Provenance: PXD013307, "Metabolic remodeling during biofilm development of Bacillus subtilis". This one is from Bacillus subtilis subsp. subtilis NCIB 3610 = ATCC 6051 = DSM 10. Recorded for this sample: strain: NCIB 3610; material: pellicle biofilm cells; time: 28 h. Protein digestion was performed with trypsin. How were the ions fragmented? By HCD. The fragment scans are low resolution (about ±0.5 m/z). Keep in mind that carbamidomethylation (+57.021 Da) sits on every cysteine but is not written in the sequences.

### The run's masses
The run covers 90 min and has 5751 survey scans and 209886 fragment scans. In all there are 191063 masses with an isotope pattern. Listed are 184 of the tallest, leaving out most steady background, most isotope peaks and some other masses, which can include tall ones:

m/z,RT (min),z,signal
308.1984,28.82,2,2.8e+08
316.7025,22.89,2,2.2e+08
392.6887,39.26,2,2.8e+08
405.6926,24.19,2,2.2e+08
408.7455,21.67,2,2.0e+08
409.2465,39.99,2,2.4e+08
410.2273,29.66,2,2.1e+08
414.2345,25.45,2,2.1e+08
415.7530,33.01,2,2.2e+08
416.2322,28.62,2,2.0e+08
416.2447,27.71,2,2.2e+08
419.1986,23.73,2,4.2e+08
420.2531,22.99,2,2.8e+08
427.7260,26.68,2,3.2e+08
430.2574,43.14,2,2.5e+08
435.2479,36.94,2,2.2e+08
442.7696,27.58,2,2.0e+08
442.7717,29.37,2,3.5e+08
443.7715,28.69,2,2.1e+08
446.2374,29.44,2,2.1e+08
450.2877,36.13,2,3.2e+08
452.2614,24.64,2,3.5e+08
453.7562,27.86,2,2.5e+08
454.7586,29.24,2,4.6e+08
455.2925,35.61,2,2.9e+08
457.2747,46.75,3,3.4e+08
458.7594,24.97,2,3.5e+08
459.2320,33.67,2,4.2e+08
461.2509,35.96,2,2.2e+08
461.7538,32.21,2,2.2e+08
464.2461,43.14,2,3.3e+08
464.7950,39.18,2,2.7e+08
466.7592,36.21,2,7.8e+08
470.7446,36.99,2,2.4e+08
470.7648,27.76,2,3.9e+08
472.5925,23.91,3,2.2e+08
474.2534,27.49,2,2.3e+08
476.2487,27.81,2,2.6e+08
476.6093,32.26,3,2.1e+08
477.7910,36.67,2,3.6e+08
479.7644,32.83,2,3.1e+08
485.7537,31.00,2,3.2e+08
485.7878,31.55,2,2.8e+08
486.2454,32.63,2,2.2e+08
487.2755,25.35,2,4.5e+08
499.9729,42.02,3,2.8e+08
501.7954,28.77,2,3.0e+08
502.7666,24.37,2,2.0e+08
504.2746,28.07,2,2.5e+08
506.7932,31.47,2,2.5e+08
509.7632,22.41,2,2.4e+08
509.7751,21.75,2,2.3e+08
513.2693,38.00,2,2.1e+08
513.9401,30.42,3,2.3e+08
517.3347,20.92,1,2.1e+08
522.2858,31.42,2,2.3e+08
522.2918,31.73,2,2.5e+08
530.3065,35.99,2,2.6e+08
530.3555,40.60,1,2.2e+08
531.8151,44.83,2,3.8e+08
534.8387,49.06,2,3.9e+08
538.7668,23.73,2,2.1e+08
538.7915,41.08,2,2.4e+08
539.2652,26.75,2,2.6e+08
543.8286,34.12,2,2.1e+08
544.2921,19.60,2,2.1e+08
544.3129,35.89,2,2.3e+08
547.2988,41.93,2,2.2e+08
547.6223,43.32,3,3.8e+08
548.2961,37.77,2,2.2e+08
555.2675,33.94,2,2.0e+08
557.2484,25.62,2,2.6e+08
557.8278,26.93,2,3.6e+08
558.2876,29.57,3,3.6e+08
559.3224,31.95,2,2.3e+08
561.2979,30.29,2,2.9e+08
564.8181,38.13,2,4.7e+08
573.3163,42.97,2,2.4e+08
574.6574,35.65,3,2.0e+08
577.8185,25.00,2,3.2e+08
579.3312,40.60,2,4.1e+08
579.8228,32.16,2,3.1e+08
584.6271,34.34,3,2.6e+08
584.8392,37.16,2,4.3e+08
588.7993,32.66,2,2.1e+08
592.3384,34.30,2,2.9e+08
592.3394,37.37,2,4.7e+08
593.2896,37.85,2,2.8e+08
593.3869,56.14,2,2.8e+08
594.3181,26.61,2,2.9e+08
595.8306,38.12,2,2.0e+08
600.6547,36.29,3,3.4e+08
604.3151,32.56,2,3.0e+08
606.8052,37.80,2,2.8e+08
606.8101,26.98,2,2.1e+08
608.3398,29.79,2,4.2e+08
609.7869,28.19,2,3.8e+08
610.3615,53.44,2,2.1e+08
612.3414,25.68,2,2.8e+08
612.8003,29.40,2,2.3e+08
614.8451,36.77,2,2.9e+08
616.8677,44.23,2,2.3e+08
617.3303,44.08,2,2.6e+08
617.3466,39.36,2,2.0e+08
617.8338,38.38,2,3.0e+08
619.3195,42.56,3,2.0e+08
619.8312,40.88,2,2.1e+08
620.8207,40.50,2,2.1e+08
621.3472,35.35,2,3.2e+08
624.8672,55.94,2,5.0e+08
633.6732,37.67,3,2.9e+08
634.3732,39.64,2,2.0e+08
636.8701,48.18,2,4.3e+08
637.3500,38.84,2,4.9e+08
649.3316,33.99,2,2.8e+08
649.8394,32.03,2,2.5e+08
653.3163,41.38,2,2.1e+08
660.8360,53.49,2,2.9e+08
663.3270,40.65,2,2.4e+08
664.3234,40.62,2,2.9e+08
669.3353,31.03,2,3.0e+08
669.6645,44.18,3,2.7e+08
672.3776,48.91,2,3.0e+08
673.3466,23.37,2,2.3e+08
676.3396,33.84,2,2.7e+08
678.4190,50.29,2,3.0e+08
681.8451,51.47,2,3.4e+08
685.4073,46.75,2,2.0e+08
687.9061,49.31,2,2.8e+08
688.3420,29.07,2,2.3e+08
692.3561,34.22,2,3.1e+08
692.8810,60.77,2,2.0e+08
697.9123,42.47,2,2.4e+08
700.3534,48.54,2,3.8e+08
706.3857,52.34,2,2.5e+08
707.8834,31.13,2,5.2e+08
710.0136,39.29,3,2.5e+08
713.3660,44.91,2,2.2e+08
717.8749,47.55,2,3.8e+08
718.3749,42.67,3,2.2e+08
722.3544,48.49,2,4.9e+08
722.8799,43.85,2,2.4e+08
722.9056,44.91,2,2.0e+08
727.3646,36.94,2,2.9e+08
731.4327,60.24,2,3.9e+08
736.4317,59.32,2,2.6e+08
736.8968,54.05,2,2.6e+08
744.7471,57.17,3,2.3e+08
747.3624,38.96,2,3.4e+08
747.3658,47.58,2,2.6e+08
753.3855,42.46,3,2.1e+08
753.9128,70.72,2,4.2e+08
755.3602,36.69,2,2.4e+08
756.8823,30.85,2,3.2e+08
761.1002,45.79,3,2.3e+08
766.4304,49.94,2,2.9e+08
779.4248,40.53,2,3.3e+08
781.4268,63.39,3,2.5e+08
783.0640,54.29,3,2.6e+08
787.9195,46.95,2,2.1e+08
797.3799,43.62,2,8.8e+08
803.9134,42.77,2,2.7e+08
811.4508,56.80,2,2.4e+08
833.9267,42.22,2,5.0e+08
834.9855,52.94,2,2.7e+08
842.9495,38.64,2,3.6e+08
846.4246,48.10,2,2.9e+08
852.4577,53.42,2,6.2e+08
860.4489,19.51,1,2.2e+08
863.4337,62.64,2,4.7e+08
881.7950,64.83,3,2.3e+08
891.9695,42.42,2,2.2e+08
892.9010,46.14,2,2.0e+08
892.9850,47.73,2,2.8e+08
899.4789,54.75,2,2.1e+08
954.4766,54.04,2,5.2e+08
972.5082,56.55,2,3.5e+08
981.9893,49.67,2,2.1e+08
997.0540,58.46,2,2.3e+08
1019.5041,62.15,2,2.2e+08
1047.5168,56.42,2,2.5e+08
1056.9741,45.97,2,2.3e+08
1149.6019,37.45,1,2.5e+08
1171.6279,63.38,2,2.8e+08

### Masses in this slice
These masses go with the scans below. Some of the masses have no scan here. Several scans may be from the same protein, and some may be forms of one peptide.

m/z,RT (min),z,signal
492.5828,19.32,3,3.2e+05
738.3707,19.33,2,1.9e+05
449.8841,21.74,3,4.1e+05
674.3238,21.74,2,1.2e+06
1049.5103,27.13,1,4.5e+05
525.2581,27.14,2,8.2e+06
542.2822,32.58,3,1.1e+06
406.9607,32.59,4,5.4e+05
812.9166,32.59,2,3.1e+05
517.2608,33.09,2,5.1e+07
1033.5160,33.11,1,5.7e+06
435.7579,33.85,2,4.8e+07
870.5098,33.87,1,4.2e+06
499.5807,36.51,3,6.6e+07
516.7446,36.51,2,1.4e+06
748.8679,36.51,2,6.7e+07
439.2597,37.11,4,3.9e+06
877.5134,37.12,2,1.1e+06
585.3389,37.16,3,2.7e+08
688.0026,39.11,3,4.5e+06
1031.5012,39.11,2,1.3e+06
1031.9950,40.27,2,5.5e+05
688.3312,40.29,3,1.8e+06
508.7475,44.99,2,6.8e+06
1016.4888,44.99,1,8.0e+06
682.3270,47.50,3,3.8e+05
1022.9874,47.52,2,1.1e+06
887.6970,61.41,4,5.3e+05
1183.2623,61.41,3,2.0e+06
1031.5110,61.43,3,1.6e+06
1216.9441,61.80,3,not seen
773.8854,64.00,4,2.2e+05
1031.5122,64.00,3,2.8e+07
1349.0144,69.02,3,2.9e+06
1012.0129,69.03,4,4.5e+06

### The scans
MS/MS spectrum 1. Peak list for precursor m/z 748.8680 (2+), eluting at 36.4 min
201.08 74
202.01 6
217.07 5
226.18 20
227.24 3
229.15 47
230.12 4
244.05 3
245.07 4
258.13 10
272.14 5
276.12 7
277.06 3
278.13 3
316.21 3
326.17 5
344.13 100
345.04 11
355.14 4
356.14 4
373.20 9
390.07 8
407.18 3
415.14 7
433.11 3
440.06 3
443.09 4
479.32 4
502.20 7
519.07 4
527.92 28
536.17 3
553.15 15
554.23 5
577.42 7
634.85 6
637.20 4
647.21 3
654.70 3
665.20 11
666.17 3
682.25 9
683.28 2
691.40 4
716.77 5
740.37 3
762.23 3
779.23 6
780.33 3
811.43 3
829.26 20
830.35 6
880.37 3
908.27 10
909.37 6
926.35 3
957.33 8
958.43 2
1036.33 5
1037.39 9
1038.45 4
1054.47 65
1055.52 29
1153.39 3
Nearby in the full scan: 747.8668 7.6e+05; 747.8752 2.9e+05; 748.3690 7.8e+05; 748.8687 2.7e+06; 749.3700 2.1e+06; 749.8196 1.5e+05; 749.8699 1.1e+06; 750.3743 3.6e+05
Peak annotations:
201.08 → a_2
229.15 → b_2
258.13 → y_2-H2O
276.12 → y_2
316.21 → a_3
326.17 → b_3-H2O
344.13 → b_3
373.20 → y_3-NH3
390.07 → y_3
443.09 → b_4
527.92 → y_8++
536.17 → y_4-NH3
553.15 → y_4
554.23 → y_4 isotope
665.20 → y_5-NH3
666.17 → y_5-NH3 isotope
682.25 → y_5
683.28 → y_5 isotope
811.43 → y_6-H2O
829.26 → y_6
830.35 → y_6 isotope
926.35 → b_8-H2O
957.33 → y_7
958.43 → y_7 isotope
1037.39 → y_8-NH3
1038.45 → y_8-NH3 isotope
1054.47 → y_8
1055.52 → y_8 isotope
Shortlist:
  DIDVPKFEYNEK (high)
From: Oligopeptide-binding protein AppA (appA, P42061)

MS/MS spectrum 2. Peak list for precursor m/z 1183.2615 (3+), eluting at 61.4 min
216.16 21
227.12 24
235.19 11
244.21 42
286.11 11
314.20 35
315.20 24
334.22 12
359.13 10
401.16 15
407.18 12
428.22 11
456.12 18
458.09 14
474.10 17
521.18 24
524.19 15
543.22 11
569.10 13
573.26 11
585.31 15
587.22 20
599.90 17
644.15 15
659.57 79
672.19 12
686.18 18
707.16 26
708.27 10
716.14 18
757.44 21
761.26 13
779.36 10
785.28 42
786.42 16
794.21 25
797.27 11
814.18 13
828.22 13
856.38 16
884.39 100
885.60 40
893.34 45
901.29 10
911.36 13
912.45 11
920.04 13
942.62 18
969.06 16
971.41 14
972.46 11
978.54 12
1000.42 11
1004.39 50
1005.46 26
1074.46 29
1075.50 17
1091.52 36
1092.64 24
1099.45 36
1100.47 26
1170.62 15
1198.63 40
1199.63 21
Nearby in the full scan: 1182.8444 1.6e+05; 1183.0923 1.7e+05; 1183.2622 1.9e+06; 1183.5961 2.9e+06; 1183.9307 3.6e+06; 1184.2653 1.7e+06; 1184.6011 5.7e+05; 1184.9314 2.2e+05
Peak annotations:
244.21 → y_2
407.18 → y_3
456.12 → b_4
521.18 → y_4
585.31 → b_5
599.90 → b_11++
672.19 → b_6
707.16 → y_5
708.27 → y_5 isotope
785.28 → b_7
786.42 → b_7 isotope
794.21 → y_6
797.27 → y_13++
828.22 → b_16++
856.38 → a_8
884.39 → b_8
893.34 → b_17++
942.62 → b_18++
969.06 → b_19-H2O++
971.41 → b_9
1004.39 → y_8
1005.46 → y_8 isotope
1091.52 → y_9
1092.64 → y_9 isotope
1099.45 → b_10
1100.47 → b_10 isotope
1198.63 → b_11
1199.63 → b_11 isotope
Shortlist:
  ALDRESIVSQVLDGDGEVAYIPESPLSWNYPK (high)
From: Oligopeptide-binding protein AppA (appA, P42061)

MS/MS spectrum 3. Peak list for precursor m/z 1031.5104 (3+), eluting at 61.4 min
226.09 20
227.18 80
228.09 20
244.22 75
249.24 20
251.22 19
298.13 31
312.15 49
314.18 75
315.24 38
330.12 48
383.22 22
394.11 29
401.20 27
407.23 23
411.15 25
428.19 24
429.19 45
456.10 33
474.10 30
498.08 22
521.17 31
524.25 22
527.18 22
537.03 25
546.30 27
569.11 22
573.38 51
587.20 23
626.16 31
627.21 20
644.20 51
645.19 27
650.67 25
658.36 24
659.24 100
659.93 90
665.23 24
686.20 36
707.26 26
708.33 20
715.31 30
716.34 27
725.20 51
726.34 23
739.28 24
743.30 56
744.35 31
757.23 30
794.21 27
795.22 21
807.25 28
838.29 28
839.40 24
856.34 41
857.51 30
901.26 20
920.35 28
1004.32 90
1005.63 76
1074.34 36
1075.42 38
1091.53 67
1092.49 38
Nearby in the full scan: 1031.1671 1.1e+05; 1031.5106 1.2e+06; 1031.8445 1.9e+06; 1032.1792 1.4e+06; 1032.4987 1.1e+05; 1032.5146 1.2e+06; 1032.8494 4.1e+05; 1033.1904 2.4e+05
Compared with scan 2, this peptide measures about 455.25 Da lighter. Shared peaks include scan 2's y_2, y_3, y_4, y_5, y_6, y_8 and y_9. Moved by the same mass: scan 2's b_7 to 330.12 (b_3 here), b_8 to 429.19 (b_4 here), b_10 to 644.20 (b_6 here), b_11 to 743.30 (b_7 here).
Peak annotations:
226.09 → y_2-H2O
244.22 → y_2
330.12 → b_3
401.20 → a_4
407.23 → y_3
411.15 → b_4-H2O
429.19 → b_4
498.08 → b_5-H2O
521.17 → y_4
546.30 → y_9++
644.20 → b_6
645.19 → b_6 isotope
659.24 → y_11++
707.26 → y_5
715.31 → a_7 or b_14++
743.30 → b_7
744.35 → b_7 isotope
794.21 → y_6
838.29 → b_8-H2O
856.34 → b_8
1004.32 → y_8
1091.53 → y_9
1092.49 → y_9 isotope
Shortlist:
  ESIVSQVLDGDGEVAYIPESPLSWNYPK (high)
From: Oligopeptide-binding protein AppA (appA, P42061)

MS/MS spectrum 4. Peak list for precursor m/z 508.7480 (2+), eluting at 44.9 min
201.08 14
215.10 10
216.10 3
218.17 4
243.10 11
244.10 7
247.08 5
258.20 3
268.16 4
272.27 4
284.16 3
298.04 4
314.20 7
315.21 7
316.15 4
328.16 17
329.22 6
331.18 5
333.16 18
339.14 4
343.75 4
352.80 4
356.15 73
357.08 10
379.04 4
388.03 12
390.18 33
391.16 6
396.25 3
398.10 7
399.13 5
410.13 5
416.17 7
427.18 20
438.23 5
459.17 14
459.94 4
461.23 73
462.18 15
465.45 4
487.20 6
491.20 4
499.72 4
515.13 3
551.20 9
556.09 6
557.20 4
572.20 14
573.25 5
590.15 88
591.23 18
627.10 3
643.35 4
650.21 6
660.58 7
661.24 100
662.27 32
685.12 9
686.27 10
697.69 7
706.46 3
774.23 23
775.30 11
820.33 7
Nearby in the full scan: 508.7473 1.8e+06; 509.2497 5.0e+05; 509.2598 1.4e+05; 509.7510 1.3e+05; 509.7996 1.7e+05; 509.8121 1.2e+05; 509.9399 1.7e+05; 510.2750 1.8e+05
Peak annotations:
215.10 → a_2
243.10 → b_2
328.16 → a_3
333.16 → y_2
339.14 → b_3-NH3
356.15 → b_3
357.08 → b_3 isotope
388.03 → y_7++
390.18 → y_3
391.16 → y_3 isotope
410.13 → b_4-NH3
427.18 → b_4
461.23 → y_4
462.18 → y_4 isotope
572.20 → y_5-H2O
590.15 → y_5
591.23 → y_5 isotope
643.35 → y_6-H2O
661.24 → y_6
662.27 → y_6 isotope
Shortlist:
  (pyro)-QMLAEAGWK (high)
From: Oligopeptide-binding protein AppA (appA, P42061)

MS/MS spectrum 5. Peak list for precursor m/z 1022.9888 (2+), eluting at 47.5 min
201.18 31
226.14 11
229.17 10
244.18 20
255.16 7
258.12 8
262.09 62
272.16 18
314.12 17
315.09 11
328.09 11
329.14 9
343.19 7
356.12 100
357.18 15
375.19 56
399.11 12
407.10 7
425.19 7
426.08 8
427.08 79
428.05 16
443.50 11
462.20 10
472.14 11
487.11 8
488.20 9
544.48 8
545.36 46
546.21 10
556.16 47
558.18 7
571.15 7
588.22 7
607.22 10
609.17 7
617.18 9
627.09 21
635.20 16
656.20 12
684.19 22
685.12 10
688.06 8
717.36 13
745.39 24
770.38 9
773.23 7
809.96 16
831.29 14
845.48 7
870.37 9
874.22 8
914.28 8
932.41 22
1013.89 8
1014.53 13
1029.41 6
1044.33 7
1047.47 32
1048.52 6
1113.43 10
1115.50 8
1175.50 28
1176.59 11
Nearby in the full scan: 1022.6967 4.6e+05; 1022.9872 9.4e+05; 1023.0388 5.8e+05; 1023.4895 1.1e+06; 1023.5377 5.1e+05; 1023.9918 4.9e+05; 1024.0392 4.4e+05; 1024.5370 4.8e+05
Peak annotations:
226.14 → b_2-NH3
262.09 → y_2
328.09 → a_3
356.12 → b_3
375.19 → y_3
399.11 → a_4
427.08 → b_4
428.05 → b_4 isotope
488.20 → y_4
545.36 → y_5
546.21 → y_5 isotope
556.16 → b_5
588.22 → y_11++
609.17 → b_6-H2O
627.09 → b_6
684.19 → b_7
685.12 → b_7 isotope
717.36 → y_7
745.39 → y_14++
809.96 → y_15++
831.29 → y_8
845.48 → y_16++
870.37 → b_8
914.28 → y_9-H2O
932.41 → y_9
1013.89 → p-H2O++
1029.41 → y_10-H2O
1047.47 → y_10
1048.52 → y_10 isotope
1113.43 → b_10
1175.50 → y_11
1176.59 → y_11 isotope
Shortlist:
  (pyro)-QMLAEAGWKDTNGDGILDK (high)
From: Oligopeptide-binding protein AppA (appA, P42061)

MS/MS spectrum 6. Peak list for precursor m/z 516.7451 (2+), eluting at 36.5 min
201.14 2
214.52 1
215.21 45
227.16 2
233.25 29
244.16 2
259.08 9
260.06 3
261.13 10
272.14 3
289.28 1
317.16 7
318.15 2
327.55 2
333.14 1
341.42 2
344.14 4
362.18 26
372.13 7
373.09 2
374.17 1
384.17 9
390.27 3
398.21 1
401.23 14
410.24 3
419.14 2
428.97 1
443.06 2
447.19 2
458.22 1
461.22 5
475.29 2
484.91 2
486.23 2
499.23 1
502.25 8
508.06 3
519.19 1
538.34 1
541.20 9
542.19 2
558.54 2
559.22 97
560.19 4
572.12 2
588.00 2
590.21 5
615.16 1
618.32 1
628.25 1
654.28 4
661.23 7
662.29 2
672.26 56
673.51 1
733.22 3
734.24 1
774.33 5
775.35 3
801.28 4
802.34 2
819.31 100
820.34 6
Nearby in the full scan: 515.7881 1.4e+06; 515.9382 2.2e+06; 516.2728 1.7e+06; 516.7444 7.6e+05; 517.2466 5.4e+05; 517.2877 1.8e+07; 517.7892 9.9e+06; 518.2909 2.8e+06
Relative to scan 4, the neutral mass is about 15.99 Da heavier. Shared peaks include scan 4's y_3, y_5 and y_6. Shifted by that mass: that scan's b_2 to 259.08, b_4 to 443.06.
Peak annotations:
259.08 → b_2
344.14 → a_3
390.27 → y_3
443.06 → b_4
590.21 → y_5
661.23 → y_6
662.29 → y_6 isotope
672.26 → a_7
774.33 → y_7
775.35 → y_7 isotope
Shortlist:
  (pyro)-QM(ox)LAEAGWK (fairly high)
From: Oligopeptide-binding protein AppA (appA, P42061)

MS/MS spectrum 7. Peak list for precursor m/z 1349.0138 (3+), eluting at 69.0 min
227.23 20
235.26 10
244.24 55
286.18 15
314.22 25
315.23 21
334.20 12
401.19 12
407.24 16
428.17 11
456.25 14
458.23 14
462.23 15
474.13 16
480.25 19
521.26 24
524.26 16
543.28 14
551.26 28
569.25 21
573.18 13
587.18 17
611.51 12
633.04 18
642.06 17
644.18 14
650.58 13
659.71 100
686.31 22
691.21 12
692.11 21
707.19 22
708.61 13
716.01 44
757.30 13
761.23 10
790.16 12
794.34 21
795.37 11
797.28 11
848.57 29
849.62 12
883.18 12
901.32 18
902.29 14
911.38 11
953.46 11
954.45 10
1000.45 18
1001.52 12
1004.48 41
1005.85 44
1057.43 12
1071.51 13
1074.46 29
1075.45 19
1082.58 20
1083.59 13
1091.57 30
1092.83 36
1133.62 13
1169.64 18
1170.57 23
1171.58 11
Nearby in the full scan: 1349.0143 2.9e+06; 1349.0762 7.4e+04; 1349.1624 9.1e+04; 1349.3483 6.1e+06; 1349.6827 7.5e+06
Compared with scan 2, this peptide measures about 497.26 Da heavier. The peaks in common include scan 2's y_2, y_3, y_4, y_5, y_6, y_8 and y_9. Moved by the same mass, divided by the ion's charge: scan 2's b_4 to 953.46 (b_9 here), b_5 to 1082.58 (b_10 here), b_6 to 1169.64 (b_11 here), b_11++ to 848.57 (b_16++ here).
Peak annotations:
244.24 → y_2
407.24 → y_3
480.25 → b_5-H2O
521.26 → y_4
551.26 → b_6-H2O
569.25 → b_6
642.06 → b_12++
659.71 → y_11++
707.19 → y_5
716.01 → y_12++
794.34 → y_6
795.37 → y_6 isotope
848.57 → b_16++
953.46 → b_9
1004.48 → y_8
1082.58 → b_10
1083.59 → b_10 isotope
1091.57 → y_9
1169.64 → b_11
Shortlist:
  (pyro)-QALTTALDRESIVSQVLDGDGEVAYIPESPLSWNYPK (fairly high)
From: Oligopeptide-binding protein AppA (appA, P42061)

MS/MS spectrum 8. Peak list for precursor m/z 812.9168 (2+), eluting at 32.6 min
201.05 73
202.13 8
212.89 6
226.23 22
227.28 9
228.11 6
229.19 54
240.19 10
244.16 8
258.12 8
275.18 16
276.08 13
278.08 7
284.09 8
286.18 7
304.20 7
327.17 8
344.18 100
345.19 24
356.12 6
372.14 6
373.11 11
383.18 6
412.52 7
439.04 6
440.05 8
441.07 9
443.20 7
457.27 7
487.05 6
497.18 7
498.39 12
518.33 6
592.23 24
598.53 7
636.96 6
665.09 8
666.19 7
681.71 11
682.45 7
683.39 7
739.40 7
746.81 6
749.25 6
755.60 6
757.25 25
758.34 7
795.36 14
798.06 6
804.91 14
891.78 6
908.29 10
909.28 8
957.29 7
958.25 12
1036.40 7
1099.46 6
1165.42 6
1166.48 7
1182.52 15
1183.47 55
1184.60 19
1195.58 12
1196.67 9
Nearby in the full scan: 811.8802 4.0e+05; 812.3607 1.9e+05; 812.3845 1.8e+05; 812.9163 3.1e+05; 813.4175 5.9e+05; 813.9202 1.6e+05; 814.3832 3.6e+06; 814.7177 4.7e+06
Relative to scan 1, the neutral mass is about 128.10 Da heavier. Recurring here: that scan's b_2, b_3 and b_4. Shifted by that mass, divided by the ion's charge: that scan's y_3 to 518.33 (y_4 here), y_8 to 1182.52 (y_9 here), y_8++ to 592.23 (y_9++ here).
Peak annotations:
201.05 → a_2
229.19 → b_2
258.12 → y_2-NH3
275.18 → y_2
344.18 → b_3
443.20 → b_4
518.33 → y_4
592.23 → y_9++
755.60 → y_12++
1182.52 → y_9
Shortlist:
  DIDVPKFEYNEKK (high)
From: Oligopeptide-binding protein AppA (appA, P42061)

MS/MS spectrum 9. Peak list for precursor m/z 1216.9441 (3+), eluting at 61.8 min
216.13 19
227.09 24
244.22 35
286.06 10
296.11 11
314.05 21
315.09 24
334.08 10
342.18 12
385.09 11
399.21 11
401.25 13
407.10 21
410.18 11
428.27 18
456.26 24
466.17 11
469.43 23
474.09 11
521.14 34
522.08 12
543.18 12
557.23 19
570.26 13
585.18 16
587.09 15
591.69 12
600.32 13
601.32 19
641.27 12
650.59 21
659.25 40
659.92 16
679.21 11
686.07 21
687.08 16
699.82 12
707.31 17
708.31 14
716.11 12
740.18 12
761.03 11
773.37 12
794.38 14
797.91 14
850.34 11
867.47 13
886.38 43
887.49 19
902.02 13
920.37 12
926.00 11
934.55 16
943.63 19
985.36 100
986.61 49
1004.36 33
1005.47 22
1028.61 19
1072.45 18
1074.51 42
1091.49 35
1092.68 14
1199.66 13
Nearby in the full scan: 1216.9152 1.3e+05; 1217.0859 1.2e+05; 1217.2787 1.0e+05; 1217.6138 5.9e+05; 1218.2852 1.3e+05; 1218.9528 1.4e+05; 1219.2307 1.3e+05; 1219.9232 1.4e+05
Against scan 2, the neutral mass is about 101.05 Da heavier. The peaks in common include scan 2's y_2, y_3, y_4, y_5, y_6, y_8 and y_9. Moved by the same mass: scan 2's b_4 to 557.23 (b_5 here), b_6 to 773.37 (b_7 here), b_7 to 886.38 (b_8 here), b_8 to 985.36 (b_9 here), b_9 to 1072.45 (b_10 here).
Peak annotations:
244.22 → y_2
286.06 → b_3
407.10 → y_3
521.14 → y_4
522.08 → y_4 isotope
557.23 → b_5
659.25 → y_11++
707.31 → y_5
773.37 → b_7
794.38 → y_6
850.34 → b_16++
886.38 → b_8
887.49 → b_8 isotope
943.63 → b_18++
985.36 → b_9
1004.36 → y_8
1005.47 → y_8 isotope
1028.61 → b_20++
1072.45 → b_10
1091.49 → y_9
1092.68 → y_9 isotope
Shortlist:
  TALDRESIVSQVLDGDGEVAYIPESPLSWNYPK (high)
From: Oligopeptide-binding protein AppA (appA, P42061)

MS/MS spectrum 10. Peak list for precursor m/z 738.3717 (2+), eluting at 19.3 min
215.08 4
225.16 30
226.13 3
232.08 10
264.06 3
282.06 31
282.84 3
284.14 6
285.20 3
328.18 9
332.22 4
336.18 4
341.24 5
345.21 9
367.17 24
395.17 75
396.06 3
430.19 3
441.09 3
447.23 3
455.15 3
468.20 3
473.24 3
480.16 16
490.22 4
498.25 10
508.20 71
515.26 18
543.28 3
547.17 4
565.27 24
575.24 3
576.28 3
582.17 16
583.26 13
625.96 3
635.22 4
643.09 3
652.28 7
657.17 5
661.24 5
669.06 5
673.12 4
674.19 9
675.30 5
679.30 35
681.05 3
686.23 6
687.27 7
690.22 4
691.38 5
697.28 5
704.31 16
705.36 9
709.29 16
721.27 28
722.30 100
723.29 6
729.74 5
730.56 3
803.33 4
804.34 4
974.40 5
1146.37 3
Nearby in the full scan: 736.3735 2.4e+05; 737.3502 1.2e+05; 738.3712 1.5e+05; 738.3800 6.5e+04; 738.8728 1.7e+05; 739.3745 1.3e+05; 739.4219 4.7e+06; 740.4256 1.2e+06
Peak annotations:
332.22 → y_3
430.19 → y_4-NH3
447.23 → y_4
515.26 → b_10++
543.28 → b_6-NH3
575.24 → y_5
681.05 → y_13++
690.22 → y_6
803.33 → y_7
Shortlist:
  DTNGDGILDKDGKK (fairly high)
From: Oligopeptide-binding protein AppA (appA, P42061)

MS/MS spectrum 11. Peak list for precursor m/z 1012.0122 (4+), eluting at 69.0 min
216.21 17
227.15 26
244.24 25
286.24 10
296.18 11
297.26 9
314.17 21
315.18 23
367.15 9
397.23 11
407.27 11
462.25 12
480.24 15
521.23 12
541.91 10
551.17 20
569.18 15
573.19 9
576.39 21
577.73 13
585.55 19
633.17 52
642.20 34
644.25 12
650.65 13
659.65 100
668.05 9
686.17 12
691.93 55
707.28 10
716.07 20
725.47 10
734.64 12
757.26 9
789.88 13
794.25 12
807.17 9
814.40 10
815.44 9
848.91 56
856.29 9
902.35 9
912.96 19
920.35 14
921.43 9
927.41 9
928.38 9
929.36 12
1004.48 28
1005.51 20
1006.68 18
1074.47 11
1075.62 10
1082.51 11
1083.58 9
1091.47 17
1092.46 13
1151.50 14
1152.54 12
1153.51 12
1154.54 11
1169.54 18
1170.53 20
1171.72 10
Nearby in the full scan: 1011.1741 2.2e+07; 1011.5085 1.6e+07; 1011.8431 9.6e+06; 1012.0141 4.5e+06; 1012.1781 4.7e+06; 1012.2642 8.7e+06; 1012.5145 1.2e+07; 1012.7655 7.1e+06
Same neutral mass as scan 7, in a different charge state and at about the same time. Recurring here: scan 7's y_3, y_4, y_5, y_6, y_8, y_9, y_11++ and y_12++.
Peak annotations:
227.15 → y_2-NH3
244.24 → y_2
296.18 → b_3
397.23 → b_4
407.27 → y_3
480.24 → b_5-H2O
521.23 → y_4
541.91 → b_10++
569.18 → b_6
585.55 → b_11++
642.20 → b_12++
659.65 → y_11++
707.28 → y_5
716.07 → y_12++
794.25 → y_6
848.91 → b_16++
1004.48 → y_8
1005.51 → y_8 isotope
1074.47 → y_9-NH3
1082.51 → b_10
1083.58 → b_10 isotope
1091.47 → y_9
1092.46 → y_9 isotope
1151.50 → b_11-H2O
1169.54 → b_11
Shortlist:
  (pyro)-QALTTALDRESIVSQVLDGDGEVAYIPESPLSWNYPK (high)
From: Oligopeptide-binding protein AppA (appA, P42061)

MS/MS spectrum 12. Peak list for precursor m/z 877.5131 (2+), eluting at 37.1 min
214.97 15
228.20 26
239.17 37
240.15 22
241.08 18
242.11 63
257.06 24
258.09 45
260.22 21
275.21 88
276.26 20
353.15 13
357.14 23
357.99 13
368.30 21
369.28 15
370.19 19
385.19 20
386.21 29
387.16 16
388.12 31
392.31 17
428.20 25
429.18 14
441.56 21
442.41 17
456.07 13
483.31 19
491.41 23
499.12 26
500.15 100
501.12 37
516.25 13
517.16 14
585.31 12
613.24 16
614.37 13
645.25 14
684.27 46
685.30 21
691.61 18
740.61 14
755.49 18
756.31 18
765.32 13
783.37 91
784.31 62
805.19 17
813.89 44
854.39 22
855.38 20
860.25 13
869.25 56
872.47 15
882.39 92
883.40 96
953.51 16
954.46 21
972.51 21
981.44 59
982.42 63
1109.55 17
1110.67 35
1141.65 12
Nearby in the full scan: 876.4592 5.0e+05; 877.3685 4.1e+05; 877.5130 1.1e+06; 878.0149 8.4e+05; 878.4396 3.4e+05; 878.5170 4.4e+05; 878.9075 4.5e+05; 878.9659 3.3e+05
Peak annotations:
257.06 → y_2-H2O
258.09 → y_2-NH3
275.21 → y_2
357.14 → a_3
370.19 → y_3-H2O
385.19 → b_3
388.12 → y_3
392.31 → b_7++
500.15 → b_4
501.12 → b_4 isotope
516.25 → y_4
585.31 → a_5
613.24 → b_5
645.25 → y_5
684.27 → b_6
685.30 → b_6 isotope
756.31 → y_6-NH3
765.32 → b_7-H2O
783.37 → b_7
854.39 → y_7-H2O or a_8
869.25 → p-NH3++
872.47 → y_7
882.39 → b_8
953.51 → y_8-H2O or a_9
954.46 → y_8-NH3
981.44 → b_9
1109.55 → b_10
1141.65 → y_10
Shortlist:
  VREDIAVVVQEQLKK (high)
From: Oligopeptide-binding protein AppA (appA, P42061)

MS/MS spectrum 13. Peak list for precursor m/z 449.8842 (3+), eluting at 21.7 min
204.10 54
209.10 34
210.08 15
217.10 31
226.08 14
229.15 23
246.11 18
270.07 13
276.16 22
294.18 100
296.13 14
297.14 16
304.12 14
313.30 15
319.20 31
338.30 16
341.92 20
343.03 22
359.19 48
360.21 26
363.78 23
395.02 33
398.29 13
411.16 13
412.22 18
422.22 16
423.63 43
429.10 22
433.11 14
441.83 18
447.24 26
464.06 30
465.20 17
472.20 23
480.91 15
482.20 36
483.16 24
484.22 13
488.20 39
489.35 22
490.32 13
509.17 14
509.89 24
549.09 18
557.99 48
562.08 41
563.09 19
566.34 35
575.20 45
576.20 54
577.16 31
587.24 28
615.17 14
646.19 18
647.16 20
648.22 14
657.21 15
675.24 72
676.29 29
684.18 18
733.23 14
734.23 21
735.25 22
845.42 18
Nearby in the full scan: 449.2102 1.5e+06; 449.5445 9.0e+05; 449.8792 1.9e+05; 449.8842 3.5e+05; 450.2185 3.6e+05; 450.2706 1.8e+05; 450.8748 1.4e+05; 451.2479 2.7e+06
Against scan 10, the neutral mass is about 128.10 Da lighter. Moved by the same mass: that scan's y_3 to 204.10 (y_2 here), y_4 to 319.20 (y_3 here), y_5 to 447.24 (y_4 here), y_6 to 562.08 (y_5 here), y_7 to 675.24 (y_6 here).
Peak annotations:
204.10 → y_2
217.10 → b_2
319.20 → y_3
338.30 → y_6++
395.02 → y_7++
423.63 → y_8++
447.24 → y_4
480.91 → y_9++
509.17 → y_10++
562.08 → y_5
563.09 → y_5 isotope
566.34 → y_11++
675.24 → y_6
676.29 → y_6 isotope
845.42 → y_8
Shortlist:
  DTNGDGILDKDGK (high)
From: Oligopeptide-binding protein AppA (appA, P42061)

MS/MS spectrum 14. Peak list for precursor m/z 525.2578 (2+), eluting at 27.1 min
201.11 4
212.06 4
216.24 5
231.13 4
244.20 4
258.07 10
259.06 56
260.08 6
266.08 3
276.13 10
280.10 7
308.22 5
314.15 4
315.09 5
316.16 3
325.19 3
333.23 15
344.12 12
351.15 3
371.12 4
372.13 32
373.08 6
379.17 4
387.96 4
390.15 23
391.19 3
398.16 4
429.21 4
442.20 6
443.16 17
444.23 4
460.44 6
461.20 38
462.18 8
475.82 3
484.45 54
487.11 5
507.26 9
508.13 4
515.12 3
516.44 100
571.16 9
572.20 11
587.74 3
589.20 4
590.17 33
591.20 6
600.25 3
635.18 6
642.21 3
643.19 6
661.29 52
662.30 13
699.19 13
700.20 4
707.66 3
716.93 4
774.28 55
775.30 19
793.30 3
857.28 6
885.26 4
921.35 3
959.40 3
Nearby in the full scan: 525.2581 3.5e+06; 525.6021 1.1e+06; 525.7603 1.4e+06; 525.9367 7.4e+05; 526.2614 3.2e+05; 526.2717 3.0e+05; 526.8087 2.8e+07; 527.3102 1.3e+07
Relative to scan 6, this peptide measures about 17.03 Da heavier. Shared peaks include that scan's y_3, y_5, y_6 and y_7. Shifted by that mass: that scan's b_2 to 276.13.
Peak annotations:
258.07 → b_2-H2O
259.06 → b_2-NH3
276.13 → b_2
315.09 → y_2-H2O
333.23 → y_2
371.12 → b_3-H2O
372.13 → y_3-H2O or b_3-NH3
390.15 → y_3
391.19 → y_3 isotope
442.20 → b_4-H2O
443.16 → b_4-NH3
461.20 → y_4
462.18 → y_4 isotope
516.44 → p-H2O++
571.16 → b_5-H2O
572.20 → b_5-NH3 or y_5-H2O
589.20 → b_5
590.17 → y_5
591.20 → y_5 isotope
642.21 → b_6-H2O
661.29 → y_6
662.30 → y_6 isotope
699.19 → b_7-H2O
774.28 → y_7
775.30 → y_7 isotope
885.26 → b_8-H2O
921.35 → y_8
Shortlist:
  QM(ox)LAEAGWK (high)
From: Oligopeptide-binding protein AppA (appA, P42061)

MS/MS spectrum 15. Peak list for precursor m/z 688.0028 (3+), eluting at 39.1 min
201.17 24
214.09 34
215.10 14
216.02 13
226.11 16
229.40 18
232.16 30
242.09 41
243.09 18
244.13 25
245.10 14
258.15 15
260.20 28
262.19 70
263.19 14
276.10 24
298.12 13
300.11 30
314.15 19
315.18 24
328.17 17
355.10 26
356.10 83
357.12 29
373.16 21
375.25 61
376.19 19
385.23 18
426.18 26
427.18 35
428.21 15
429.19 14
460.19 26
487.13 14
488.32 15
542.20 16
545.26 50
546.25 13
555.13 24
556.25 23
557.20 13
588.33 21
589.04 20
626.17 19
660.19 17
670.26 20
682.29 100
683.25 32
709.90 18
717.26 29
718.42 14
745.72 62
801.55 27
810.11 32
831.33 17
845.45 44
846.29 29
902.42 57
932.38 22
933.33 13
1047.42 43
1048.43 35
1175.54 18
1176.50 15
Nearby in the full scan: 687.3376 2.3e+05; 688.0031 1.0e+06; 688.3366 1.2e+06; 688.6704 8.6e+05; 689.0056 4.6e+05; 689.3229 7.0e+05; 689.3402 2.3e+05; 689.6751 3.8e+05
Relative to scan 5, this peptide measures about 17.02 Da heavier. Shared peaks include that scan's y_8, y_9, y_10, y_11, y_11++, y_14++, y_15++ and y_16++. Moved by the same mass: that scan's b_3 to 373.16.
Peak annotations:
232.16 → a_2
242.09 → b_2-H2O
244.13 → y_2-H2O
260.20 → b_2
262.19 → y_2
355.10 → b_3-H2O
356.10 → b_3-NH3
357.12 → b_3-NH3 isotope
373.16 → b_3
375.25 → y_3
376.19 → y_3 isotope
426.18 → b_4-H2O
427.18 → b_4-NH3
488.32 → y_4
545.26 → y_5
546.25 → y_5 isotope
588.33 → y_11++
660.19 → y_6
682.29 → p-H2O+++
709.90 → y_13++
717.26 → y_7
718.42 → y_7 isotope
745.72 → y_14++
810.11 → y_15++
831.33 → y_8
845.45 → y_16++
902.42 → y_17++
932.38 → y_9
933.33 → y_9 isotope
1047.42 → y_10
1048.43 → y_10 isotope
1175.54 → y_11
1176.50 → y_11 isotope
Shortlist:
  QMLAEAGWKDTNGDGILDK (high)
From: Oligopeptide-binding protein AppA (appA, P42061)

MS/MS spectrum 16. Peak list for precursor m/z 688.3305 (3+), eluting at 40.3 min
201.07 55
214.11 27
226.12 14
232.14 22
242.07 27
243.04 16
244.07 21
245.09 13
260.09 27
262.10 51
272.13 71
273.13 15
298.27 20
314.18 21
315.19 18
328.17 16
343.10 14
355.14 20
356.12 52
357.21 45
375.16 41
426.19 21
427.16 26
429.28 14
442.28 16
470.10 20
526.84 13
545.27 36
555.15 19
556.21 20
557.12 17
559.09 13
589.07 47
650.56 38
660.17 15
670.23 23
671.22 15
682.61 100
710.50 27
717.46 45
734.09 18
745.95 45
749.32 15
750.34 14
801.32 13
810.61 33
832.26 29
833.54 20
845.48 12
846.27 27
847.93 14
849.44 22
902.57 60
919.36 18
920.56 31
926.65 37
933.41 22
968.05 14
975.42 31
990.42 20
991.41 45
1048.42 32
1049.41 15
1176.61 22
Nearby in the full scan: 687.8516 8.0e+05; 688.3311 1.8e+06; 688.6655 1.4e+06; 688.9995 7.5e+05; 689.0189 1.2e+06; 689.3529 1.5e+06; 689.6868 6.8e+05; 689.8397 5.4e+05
Compared with scan 15, this peptide measures about 0.98 Da heavier. The peaks in common include scan 15's y_2, y_3, y_5, y_6, y_7, y_14++, y_15++ and y_17++.
Peak annotations:
232.14 → a_2
242.07 → b_2-H2O
244.07 → y_2-H2O
260.09 → b_2
262.10 → y_2
355.14 → b_3-H2O
356.12 → b_3-NH3
375.16 → y_3
426.19 → b_4-H2O
427.16 → b_4-NH3
545.27 → y_5
555.15 → b_5-H2O
556.21 → b_5-NH3
589.07 → y_11++
660.17 → y_6
682.61 → p-H2O+++
710.50 → y_13++
717.46 → y_7
745.95 → y_14++
810.61 → y_15++
832.26 → y_8
902.57 → y_17++
933.41 → y_9
968.05 → y_18++
1048.42 → y_10
1049.41 → y_10 isotope
1176.61 → y_11
Shortlist:
  QMLAEAGWKDTN(deam)GDGILDK (high)
From: Oligopeptide-binding protein AppA (appA, P42061)

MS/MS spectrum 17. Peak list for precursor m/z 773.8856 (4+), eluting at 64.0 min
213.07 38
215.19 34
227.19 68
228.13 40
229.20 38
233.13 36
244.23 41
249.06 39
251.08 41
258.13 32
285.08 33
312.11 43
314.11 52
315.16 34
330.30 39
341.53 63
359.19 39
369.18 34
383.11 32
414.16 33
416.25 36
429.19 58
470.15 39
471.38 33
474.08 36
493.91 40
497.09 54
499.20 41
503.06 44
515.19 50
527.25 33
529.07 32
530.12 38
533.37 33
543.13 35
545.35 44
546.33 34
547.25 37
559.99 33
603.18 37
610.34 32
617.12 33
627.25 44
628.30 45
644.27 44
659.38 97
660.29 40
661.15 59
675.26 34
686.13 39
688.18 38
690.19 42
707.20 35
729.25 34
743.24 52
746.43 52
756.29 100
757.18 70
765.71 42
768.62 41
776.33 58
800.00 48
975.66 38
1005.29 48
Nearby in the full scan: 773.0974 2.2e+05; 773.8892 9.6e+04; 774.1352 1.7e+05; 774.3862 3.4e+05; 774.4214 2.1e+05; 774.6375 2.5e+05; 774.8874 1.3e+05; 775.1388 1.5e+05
Same neutral mass as scan 3, in a different charge state, but 3 min later. Shared peaks include scan 3's b_4, b_6, b_7, y_2 and y_5.
Peak annotations:
244.23 → y_2
429.19 → b_4
644.27 → b_6
707.20 → y_5
743.24 → b_7
975.66 → y_17++
Shortlist:
  ESIVSQVLDGDGEVAYIPESPLSWNYPK (fairly high)
From: Oligopeptide-binding protein AppA (appA, P42061)

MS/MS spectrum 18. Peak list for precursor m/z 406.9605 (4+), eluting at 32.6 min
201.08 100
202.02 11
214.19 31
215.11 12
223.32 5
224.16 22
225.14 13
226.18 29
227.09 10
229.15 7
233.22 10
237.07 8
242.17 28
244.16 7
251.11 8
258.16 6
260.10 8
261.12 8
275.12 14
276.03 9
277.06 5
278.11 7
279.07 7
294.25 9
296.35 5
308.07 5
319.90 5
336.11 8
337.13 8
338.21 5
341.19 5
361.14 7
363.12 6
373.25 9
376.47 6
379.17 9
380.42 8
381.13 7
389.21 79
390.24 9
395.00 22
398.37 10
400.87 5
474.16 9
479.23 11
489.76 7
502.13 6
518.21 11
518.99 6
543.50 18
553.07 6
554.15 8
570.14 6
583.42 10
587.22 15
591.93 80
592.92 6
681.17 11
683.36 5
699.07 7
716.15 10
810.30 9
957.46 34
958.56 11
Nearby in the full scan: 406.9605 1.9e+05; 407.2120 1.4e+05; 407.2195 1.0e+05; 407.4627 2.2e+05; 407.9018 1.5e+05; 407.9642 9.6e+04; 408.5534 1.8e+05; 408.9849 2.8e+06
Same neutral mass as scan 8, at another charge and at about the same time. Shared peaks include that scan's b_2, y_2, y_4 and y_9++.
Peak annotations:
201.08 → a_2
229.15 → b_2
258.16 → y_2-NH3
275.12 → y_2
341.19 → y_5++
395.00 → y_9+++
479.23 → y_7++
518.21 → y_4
543.50 → y_8++
554.15 → b_9++
591.93 → y_9++
681.17 → y_5
699.07 → y_11++
810.30 → y_6
957.46 → y_7
958.56 → y_7 isotope
Shortlist:
  DIDVPKFEYNEKK (high)
From: Oligopeptide-binding protein AppA (appA, P42061)

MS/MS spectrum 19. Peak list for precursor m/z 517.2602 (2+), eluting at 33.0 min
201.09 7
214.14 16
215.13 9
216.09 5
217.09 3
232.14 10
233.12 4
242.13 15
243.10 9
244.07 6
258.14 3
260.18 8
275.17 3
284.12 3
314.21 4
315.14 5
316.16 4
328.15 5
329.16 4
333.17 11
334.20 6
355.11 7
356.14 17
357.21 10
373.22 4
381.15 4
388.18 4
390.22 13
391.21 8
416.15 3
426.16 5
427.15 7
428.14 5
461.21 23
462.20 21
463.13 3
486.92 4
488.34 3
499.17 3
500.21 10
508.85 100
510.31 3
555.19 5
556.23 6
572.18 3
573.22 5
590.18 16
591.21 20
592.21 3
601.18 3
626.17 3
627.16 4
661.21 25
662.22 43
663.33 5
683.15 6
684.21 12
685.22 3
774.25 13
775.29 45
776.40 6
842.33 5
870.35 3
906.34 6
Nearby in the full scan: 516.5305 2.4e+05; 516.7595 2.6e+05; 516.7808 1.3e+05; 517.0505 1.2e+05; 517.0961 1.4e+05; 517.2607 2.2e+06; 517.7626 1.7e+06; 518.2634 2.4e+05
Against scan 14, this peptide measures about 16.00 Da lighter. The peaks in common include that scan's y_2, y_3, y_4, y_5, y_6 and y_7. Moved by the same mass: that scan's b_2 to 260.18.
Peak annotations:
232.14 → a_2
242.13 → b_2-H2O
260.18 → b_2
315.14 → y_2-H2O
333.17 → y_2
355.11 → b_3-H2O
356.14 → b_3-NH3
390.22 → y_3
426.16 → b_4-H2O
427.15 → b_4-NH3
461.21 → y_4
555.19 → b_5-H2O
556.23 → b_5-NH3
572.18 → y_5-H2O
590.18 → y_5
626.17 → b_6-H2O
627.16 → b_6-NH3
661.21 → y_6
684.21 → b_7-NH3
685.22 → b_7-NH3 isotope
774.25 → y_7
870.35 → b_8-NH3
Shortlist:
  QMLAEAGWK (high)
From: Oligopeptide-binding protein AppA (appA, P42061)

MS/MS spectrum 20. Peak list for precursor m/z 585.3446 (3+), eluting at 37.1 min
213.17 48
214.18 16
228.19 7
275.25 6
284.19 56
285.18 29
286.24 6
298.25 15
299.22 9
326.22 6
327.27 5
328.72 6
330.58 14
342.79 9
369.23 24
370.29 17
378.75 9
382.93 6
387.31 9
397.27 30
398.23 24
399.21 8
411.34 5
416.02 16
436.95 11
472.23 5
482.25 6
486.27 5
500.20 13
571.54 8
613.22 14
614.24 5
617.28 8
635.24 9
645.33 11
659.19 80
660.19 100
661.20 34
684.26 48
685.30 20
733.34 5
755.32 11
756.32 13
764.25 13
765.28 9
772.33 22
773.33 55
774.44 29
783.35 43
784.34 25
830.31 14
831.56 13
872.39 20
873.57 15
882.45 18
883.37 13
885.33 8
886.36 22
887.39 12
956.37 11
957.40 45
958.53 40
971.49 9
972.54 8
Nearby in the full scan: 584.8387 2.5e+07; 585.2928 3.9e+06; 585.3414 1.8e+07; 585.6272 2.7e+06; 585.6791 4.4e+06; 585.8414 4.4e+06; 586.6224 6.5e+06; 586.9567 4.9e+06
The same neutral mass as scan 12, at another charge and at about the same time. Shared peaks include that scan's b_4, b_5, b_6, b_7, b_8, y_2, y_5 and y_7.
Peak annotations:
228.19 → a_2
275.25 → y_2
342.79 → b_6++
387.31 → y_6++
436.95 → y_7++
472.23 → a_4
486.27 → y_8++
500.20 → b_4
571.54 → y_10++
613.22 → b_5
614.24 → b_5 isotope
645.33 → y_5
684.26 → b_6
755.32 → y_6-H2O
756.32 → y_6-NH3
773.33 → y_6
774.44 → y_6 isotope
783.35 → b_7
784.34 → b_7 isotope
872.39 → y_7
882.45 → b_8
971.49 → y_8
Shortlist:
  VREDIAVVVQEQLKK (high)
From: Oligopeptide-binding protein AppA (appA, P42061)

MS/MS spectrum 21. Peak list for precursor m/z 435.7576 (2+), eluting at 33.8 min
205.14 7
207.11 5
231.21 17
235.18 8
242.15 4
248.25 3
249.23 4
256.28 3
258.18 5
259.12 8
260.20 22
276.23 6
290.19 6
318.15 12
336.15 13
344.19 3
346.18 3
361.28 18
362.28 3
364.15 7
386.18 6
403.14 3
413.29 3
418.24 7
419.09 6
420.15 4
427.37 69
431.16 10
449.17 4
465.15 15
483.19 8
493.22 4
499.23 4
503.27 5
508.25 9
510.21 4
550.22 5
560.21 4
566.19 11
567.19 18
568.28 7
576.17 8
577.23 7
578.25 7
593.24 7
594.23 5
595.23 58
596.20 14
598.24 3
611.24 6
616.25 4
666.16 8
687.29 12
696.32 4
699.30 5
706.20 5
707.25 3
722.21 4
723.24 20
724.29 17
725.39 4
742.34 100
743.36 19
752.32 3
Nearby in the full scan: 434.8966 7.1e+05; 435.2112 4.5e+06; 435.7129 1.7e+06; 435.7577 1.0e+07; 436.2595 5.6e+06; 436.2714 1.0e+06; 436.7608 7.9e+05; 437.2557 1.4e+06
Peak annotations:
242.15 → y_2-H2O
258.18 → b_2-H2O
259.12 → b_2-NH3
260.20 → y_2
276.23 → b_2
344.19 → y_3-NH3
346.18 → b_3-NH3
361.28 → y_3
362.28 → y_3 isotope
493.22 → b_4-NH3
508.25 → y_4
510.21 → b_4
593.24 → b_5-H2O
595.23 → y_5
596.20 → y_5 isotope
611.24 → b_5
742.34 → y_6
743.36 → y_6 isotope
Shortlist:
  KFSFTLK (fairly high)
From: Oligopeptide-binding protein AppA (appA, P42061)

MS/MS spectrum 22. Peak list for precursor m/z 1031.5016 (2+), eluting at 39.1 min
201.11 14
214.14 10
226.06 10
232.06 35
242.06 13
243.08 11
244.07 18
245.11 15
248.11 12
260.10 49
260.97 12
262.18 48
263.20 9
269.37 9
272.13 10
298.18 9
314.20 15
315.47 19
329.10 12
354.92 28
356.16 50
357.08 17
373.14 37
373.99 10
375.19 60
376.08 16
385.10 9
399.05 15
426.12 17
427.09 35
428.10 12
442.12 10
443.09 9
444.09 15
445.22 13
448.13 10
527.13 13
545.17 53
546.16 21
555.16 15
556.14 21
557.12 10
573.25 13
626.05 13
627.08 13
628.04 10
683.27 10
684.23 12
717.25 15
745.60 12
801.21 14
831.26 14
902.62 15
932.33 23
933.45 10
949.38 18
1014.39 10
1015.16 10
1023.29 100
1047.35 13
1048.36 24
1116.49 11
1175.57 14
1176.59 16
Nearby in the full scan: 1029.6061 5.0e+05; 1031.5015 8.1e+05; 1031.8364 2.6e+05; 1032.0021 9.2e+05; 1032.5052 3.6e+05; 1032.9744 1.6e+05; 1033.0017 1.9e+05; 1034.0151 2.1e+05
Same neutral mass as scan 15, at another charge and at about the same time. Recurring here: scan 15's y_3, y_5, y_7, y_8, y_9, y_10, y_11 and y_14++.
Peak annotations:
232.06 → a_2
242.06 → b_2-H2O
244.07 → y_2-H2O
260.10 → b_2
262.18 → y_2
356.16 → b_3-NH3
357.08 → b_3-NH3 isotope
373.14 → b_3
373.99 → b_3 isotope
375.19 → y_3
376.08 → y_3 isotope
426.12 → b_4-H2O
427.09 → b_4-NH3
428.10 → b_4-NH3 isotope
444.09 → b_4
545.17 → y_5
546.16 → y_5 isotope
555.16 → b_5-H2O
556.14 → b_5-NH3
557.12 → b_5-NH3 isotope
573.25 → b_5
683.27 → b_7-H2O
684.23 → b_7-NH3
717.25 → y_7
745.60 → y_14++
831.26 → y_8
932.33 → y_9
933.45 → y_9 isotope
1023.29 → p-NH3++
1047.35 → y_10
1175.57 → y_11
Shortlist:
  QMLAEAGWKDTNGDGILDK (high)
From: Oligopeptide-binding protein AppA (appA, P42061)

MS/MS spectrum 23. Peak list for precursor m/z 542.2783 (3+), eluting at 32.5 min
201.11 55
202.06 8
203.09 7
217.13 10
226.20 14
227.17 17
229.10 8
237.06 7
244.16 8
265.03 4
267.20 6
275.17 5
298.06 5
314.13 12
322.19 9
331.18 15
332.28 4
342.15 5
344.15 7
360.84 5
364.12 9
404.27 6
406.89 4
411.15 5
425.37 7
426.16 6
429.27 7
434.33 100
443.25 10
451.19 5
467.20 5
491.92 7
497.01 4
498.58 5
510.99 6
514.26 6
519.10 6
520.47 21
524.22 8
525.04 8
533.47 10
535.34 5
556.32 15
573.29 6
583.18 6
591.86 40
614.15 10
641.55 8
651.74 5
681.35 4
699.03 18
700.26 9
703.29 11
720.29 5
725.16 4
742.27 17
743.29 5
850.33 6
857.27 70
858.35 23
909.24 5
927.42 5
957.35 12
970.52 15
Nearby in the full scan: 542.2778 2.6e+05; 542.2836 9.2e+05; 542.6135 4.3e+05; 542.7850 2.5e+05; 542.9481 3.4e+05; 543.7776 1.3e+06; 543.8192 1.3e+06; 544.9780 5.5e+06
Same neutral mass as scan 18, at another charge and at about the same time. The peaks in common include that scan's b_2, y_2, y_5, y_7, y_9++ and y_11++.
Peak annotations:
201.11 → a_2
229.10 → b_2
275.17 → y_2
344.15 → b_3
404.27 → y_3
443.25 → b_4
591.86 → y_9++
641.55 → y_10++
681.35 → y_5
699.03 → y_11++
957.35 → y_7
Shortlist:
  DIDVPKFEYNEKK (high)
From: Oligopeptide-binding protein AppA (appA, P42061)

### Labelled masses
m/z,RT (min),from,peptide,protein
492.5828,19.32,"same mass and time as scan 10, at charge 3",DTNGDGILDKDGKK,appA
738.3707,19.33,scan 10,DTNGDGILDKDGKK,appA
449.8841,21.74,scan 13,DTNGDGILDKDGK,appA
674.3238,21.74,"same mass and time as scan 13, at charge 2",DTNGDGILDKDGK,appA
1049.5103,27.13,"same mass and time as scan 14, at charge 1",QM(ox)LAEAGWK,appA
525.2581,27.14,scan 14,QM(ox)LAEAGWK,appA
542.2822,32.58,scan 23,DIDVPKFEYNEKK,appA
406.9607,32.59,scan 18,DIDVPKFEYNEKK,appA
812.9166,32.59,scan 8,DIDVPKFEYNEKK,appA
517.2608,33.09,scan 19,QMLAEAGWK,appA
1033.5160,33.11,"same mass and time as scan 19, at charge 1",QMLAEAGWK,appA
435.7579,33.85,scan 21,KFSFTLK,appA
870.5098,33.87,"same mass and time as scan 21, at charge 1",KFSFTLK,appA
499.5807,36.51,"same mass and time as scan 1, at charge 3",DIDVPKFEYNEK,appA
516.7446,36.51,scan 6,(pyro)-QM(ox)LAEAGWK,appA
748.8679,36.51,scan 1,DIDVPKFEYNEK,appA
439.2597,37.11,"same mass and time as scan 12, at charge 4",VREDIAVVVQEQLKK,appA
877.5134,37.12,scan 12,VREDIAVVVQEQLKK,appA
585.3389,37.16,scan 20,VREDIAVVVQEQLKK,appA
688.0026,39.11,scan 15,QMLAEAGWKDTNGDGILDK,appA
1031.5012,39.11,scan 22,QMLAEAGWKDTNGDGILDK,appA
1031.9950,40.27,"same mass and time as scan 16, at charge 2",QMLAEAGWKDTN(deam)GDGILDK,appA
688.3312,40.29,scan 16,QMLAEAGWKDTN(deam)GDGILDK,appA
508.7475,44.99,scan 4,(pyro)-QMLAEAGWK,appA
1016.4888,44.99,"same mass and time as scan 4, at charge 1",(pyro)-QMLAEAGWK,appA
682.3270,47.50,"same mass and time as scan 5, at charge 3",(pyro)-QMLAEAGWKDTNGDGILDK,appA
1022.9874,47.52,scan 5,(pyro)-QMLAEAGWKDTNGDGILDK,appA
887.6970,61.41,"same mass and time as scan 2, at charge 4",ALDRESIVSQVLDGDGEVAYIPESPLSWNYPK,appA
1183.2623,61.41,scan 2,ALDRESIVSQVLDGDGEVAYIPESPLSWNYPK,appA
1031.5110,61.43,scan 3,ESIVSQVLDGDGEVAYIPESPLSWNYPK,appA
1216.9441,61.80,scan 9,TALDRESIVSQVLDGDGEVAYIPESPLSWNYPK,appA
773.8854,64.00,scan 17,ESIVSQVLDGDGEVAYIPESPLSWNYPK,appA
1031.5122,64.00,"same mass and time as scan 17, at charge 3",ESIVSQVLDGDGEVAYIPESPLSWNYPK,appA
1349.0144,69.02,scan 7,(pyro)-QALTTALDRESIVSQVLDGDGEVAYIPESPLSWNYPK,appA
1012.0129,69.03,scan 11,(pyro)-QALTTALDRESIVSQVLDGDGEVAYIPESPLSWNYPK,appA

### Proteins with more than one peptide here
- Scans 1, 2, 3, 4, 5, 6, 7, 8, 9, 10, 11, 12, 13, 14, 15, 16, 17, 18, 19, 20, 21, 22 and 23: 12 peptides of Oligopeptide-binding protein AppA (appA, P42061). These scans cover residues 308-357, 360-388 and 395-409 of its 543 residues.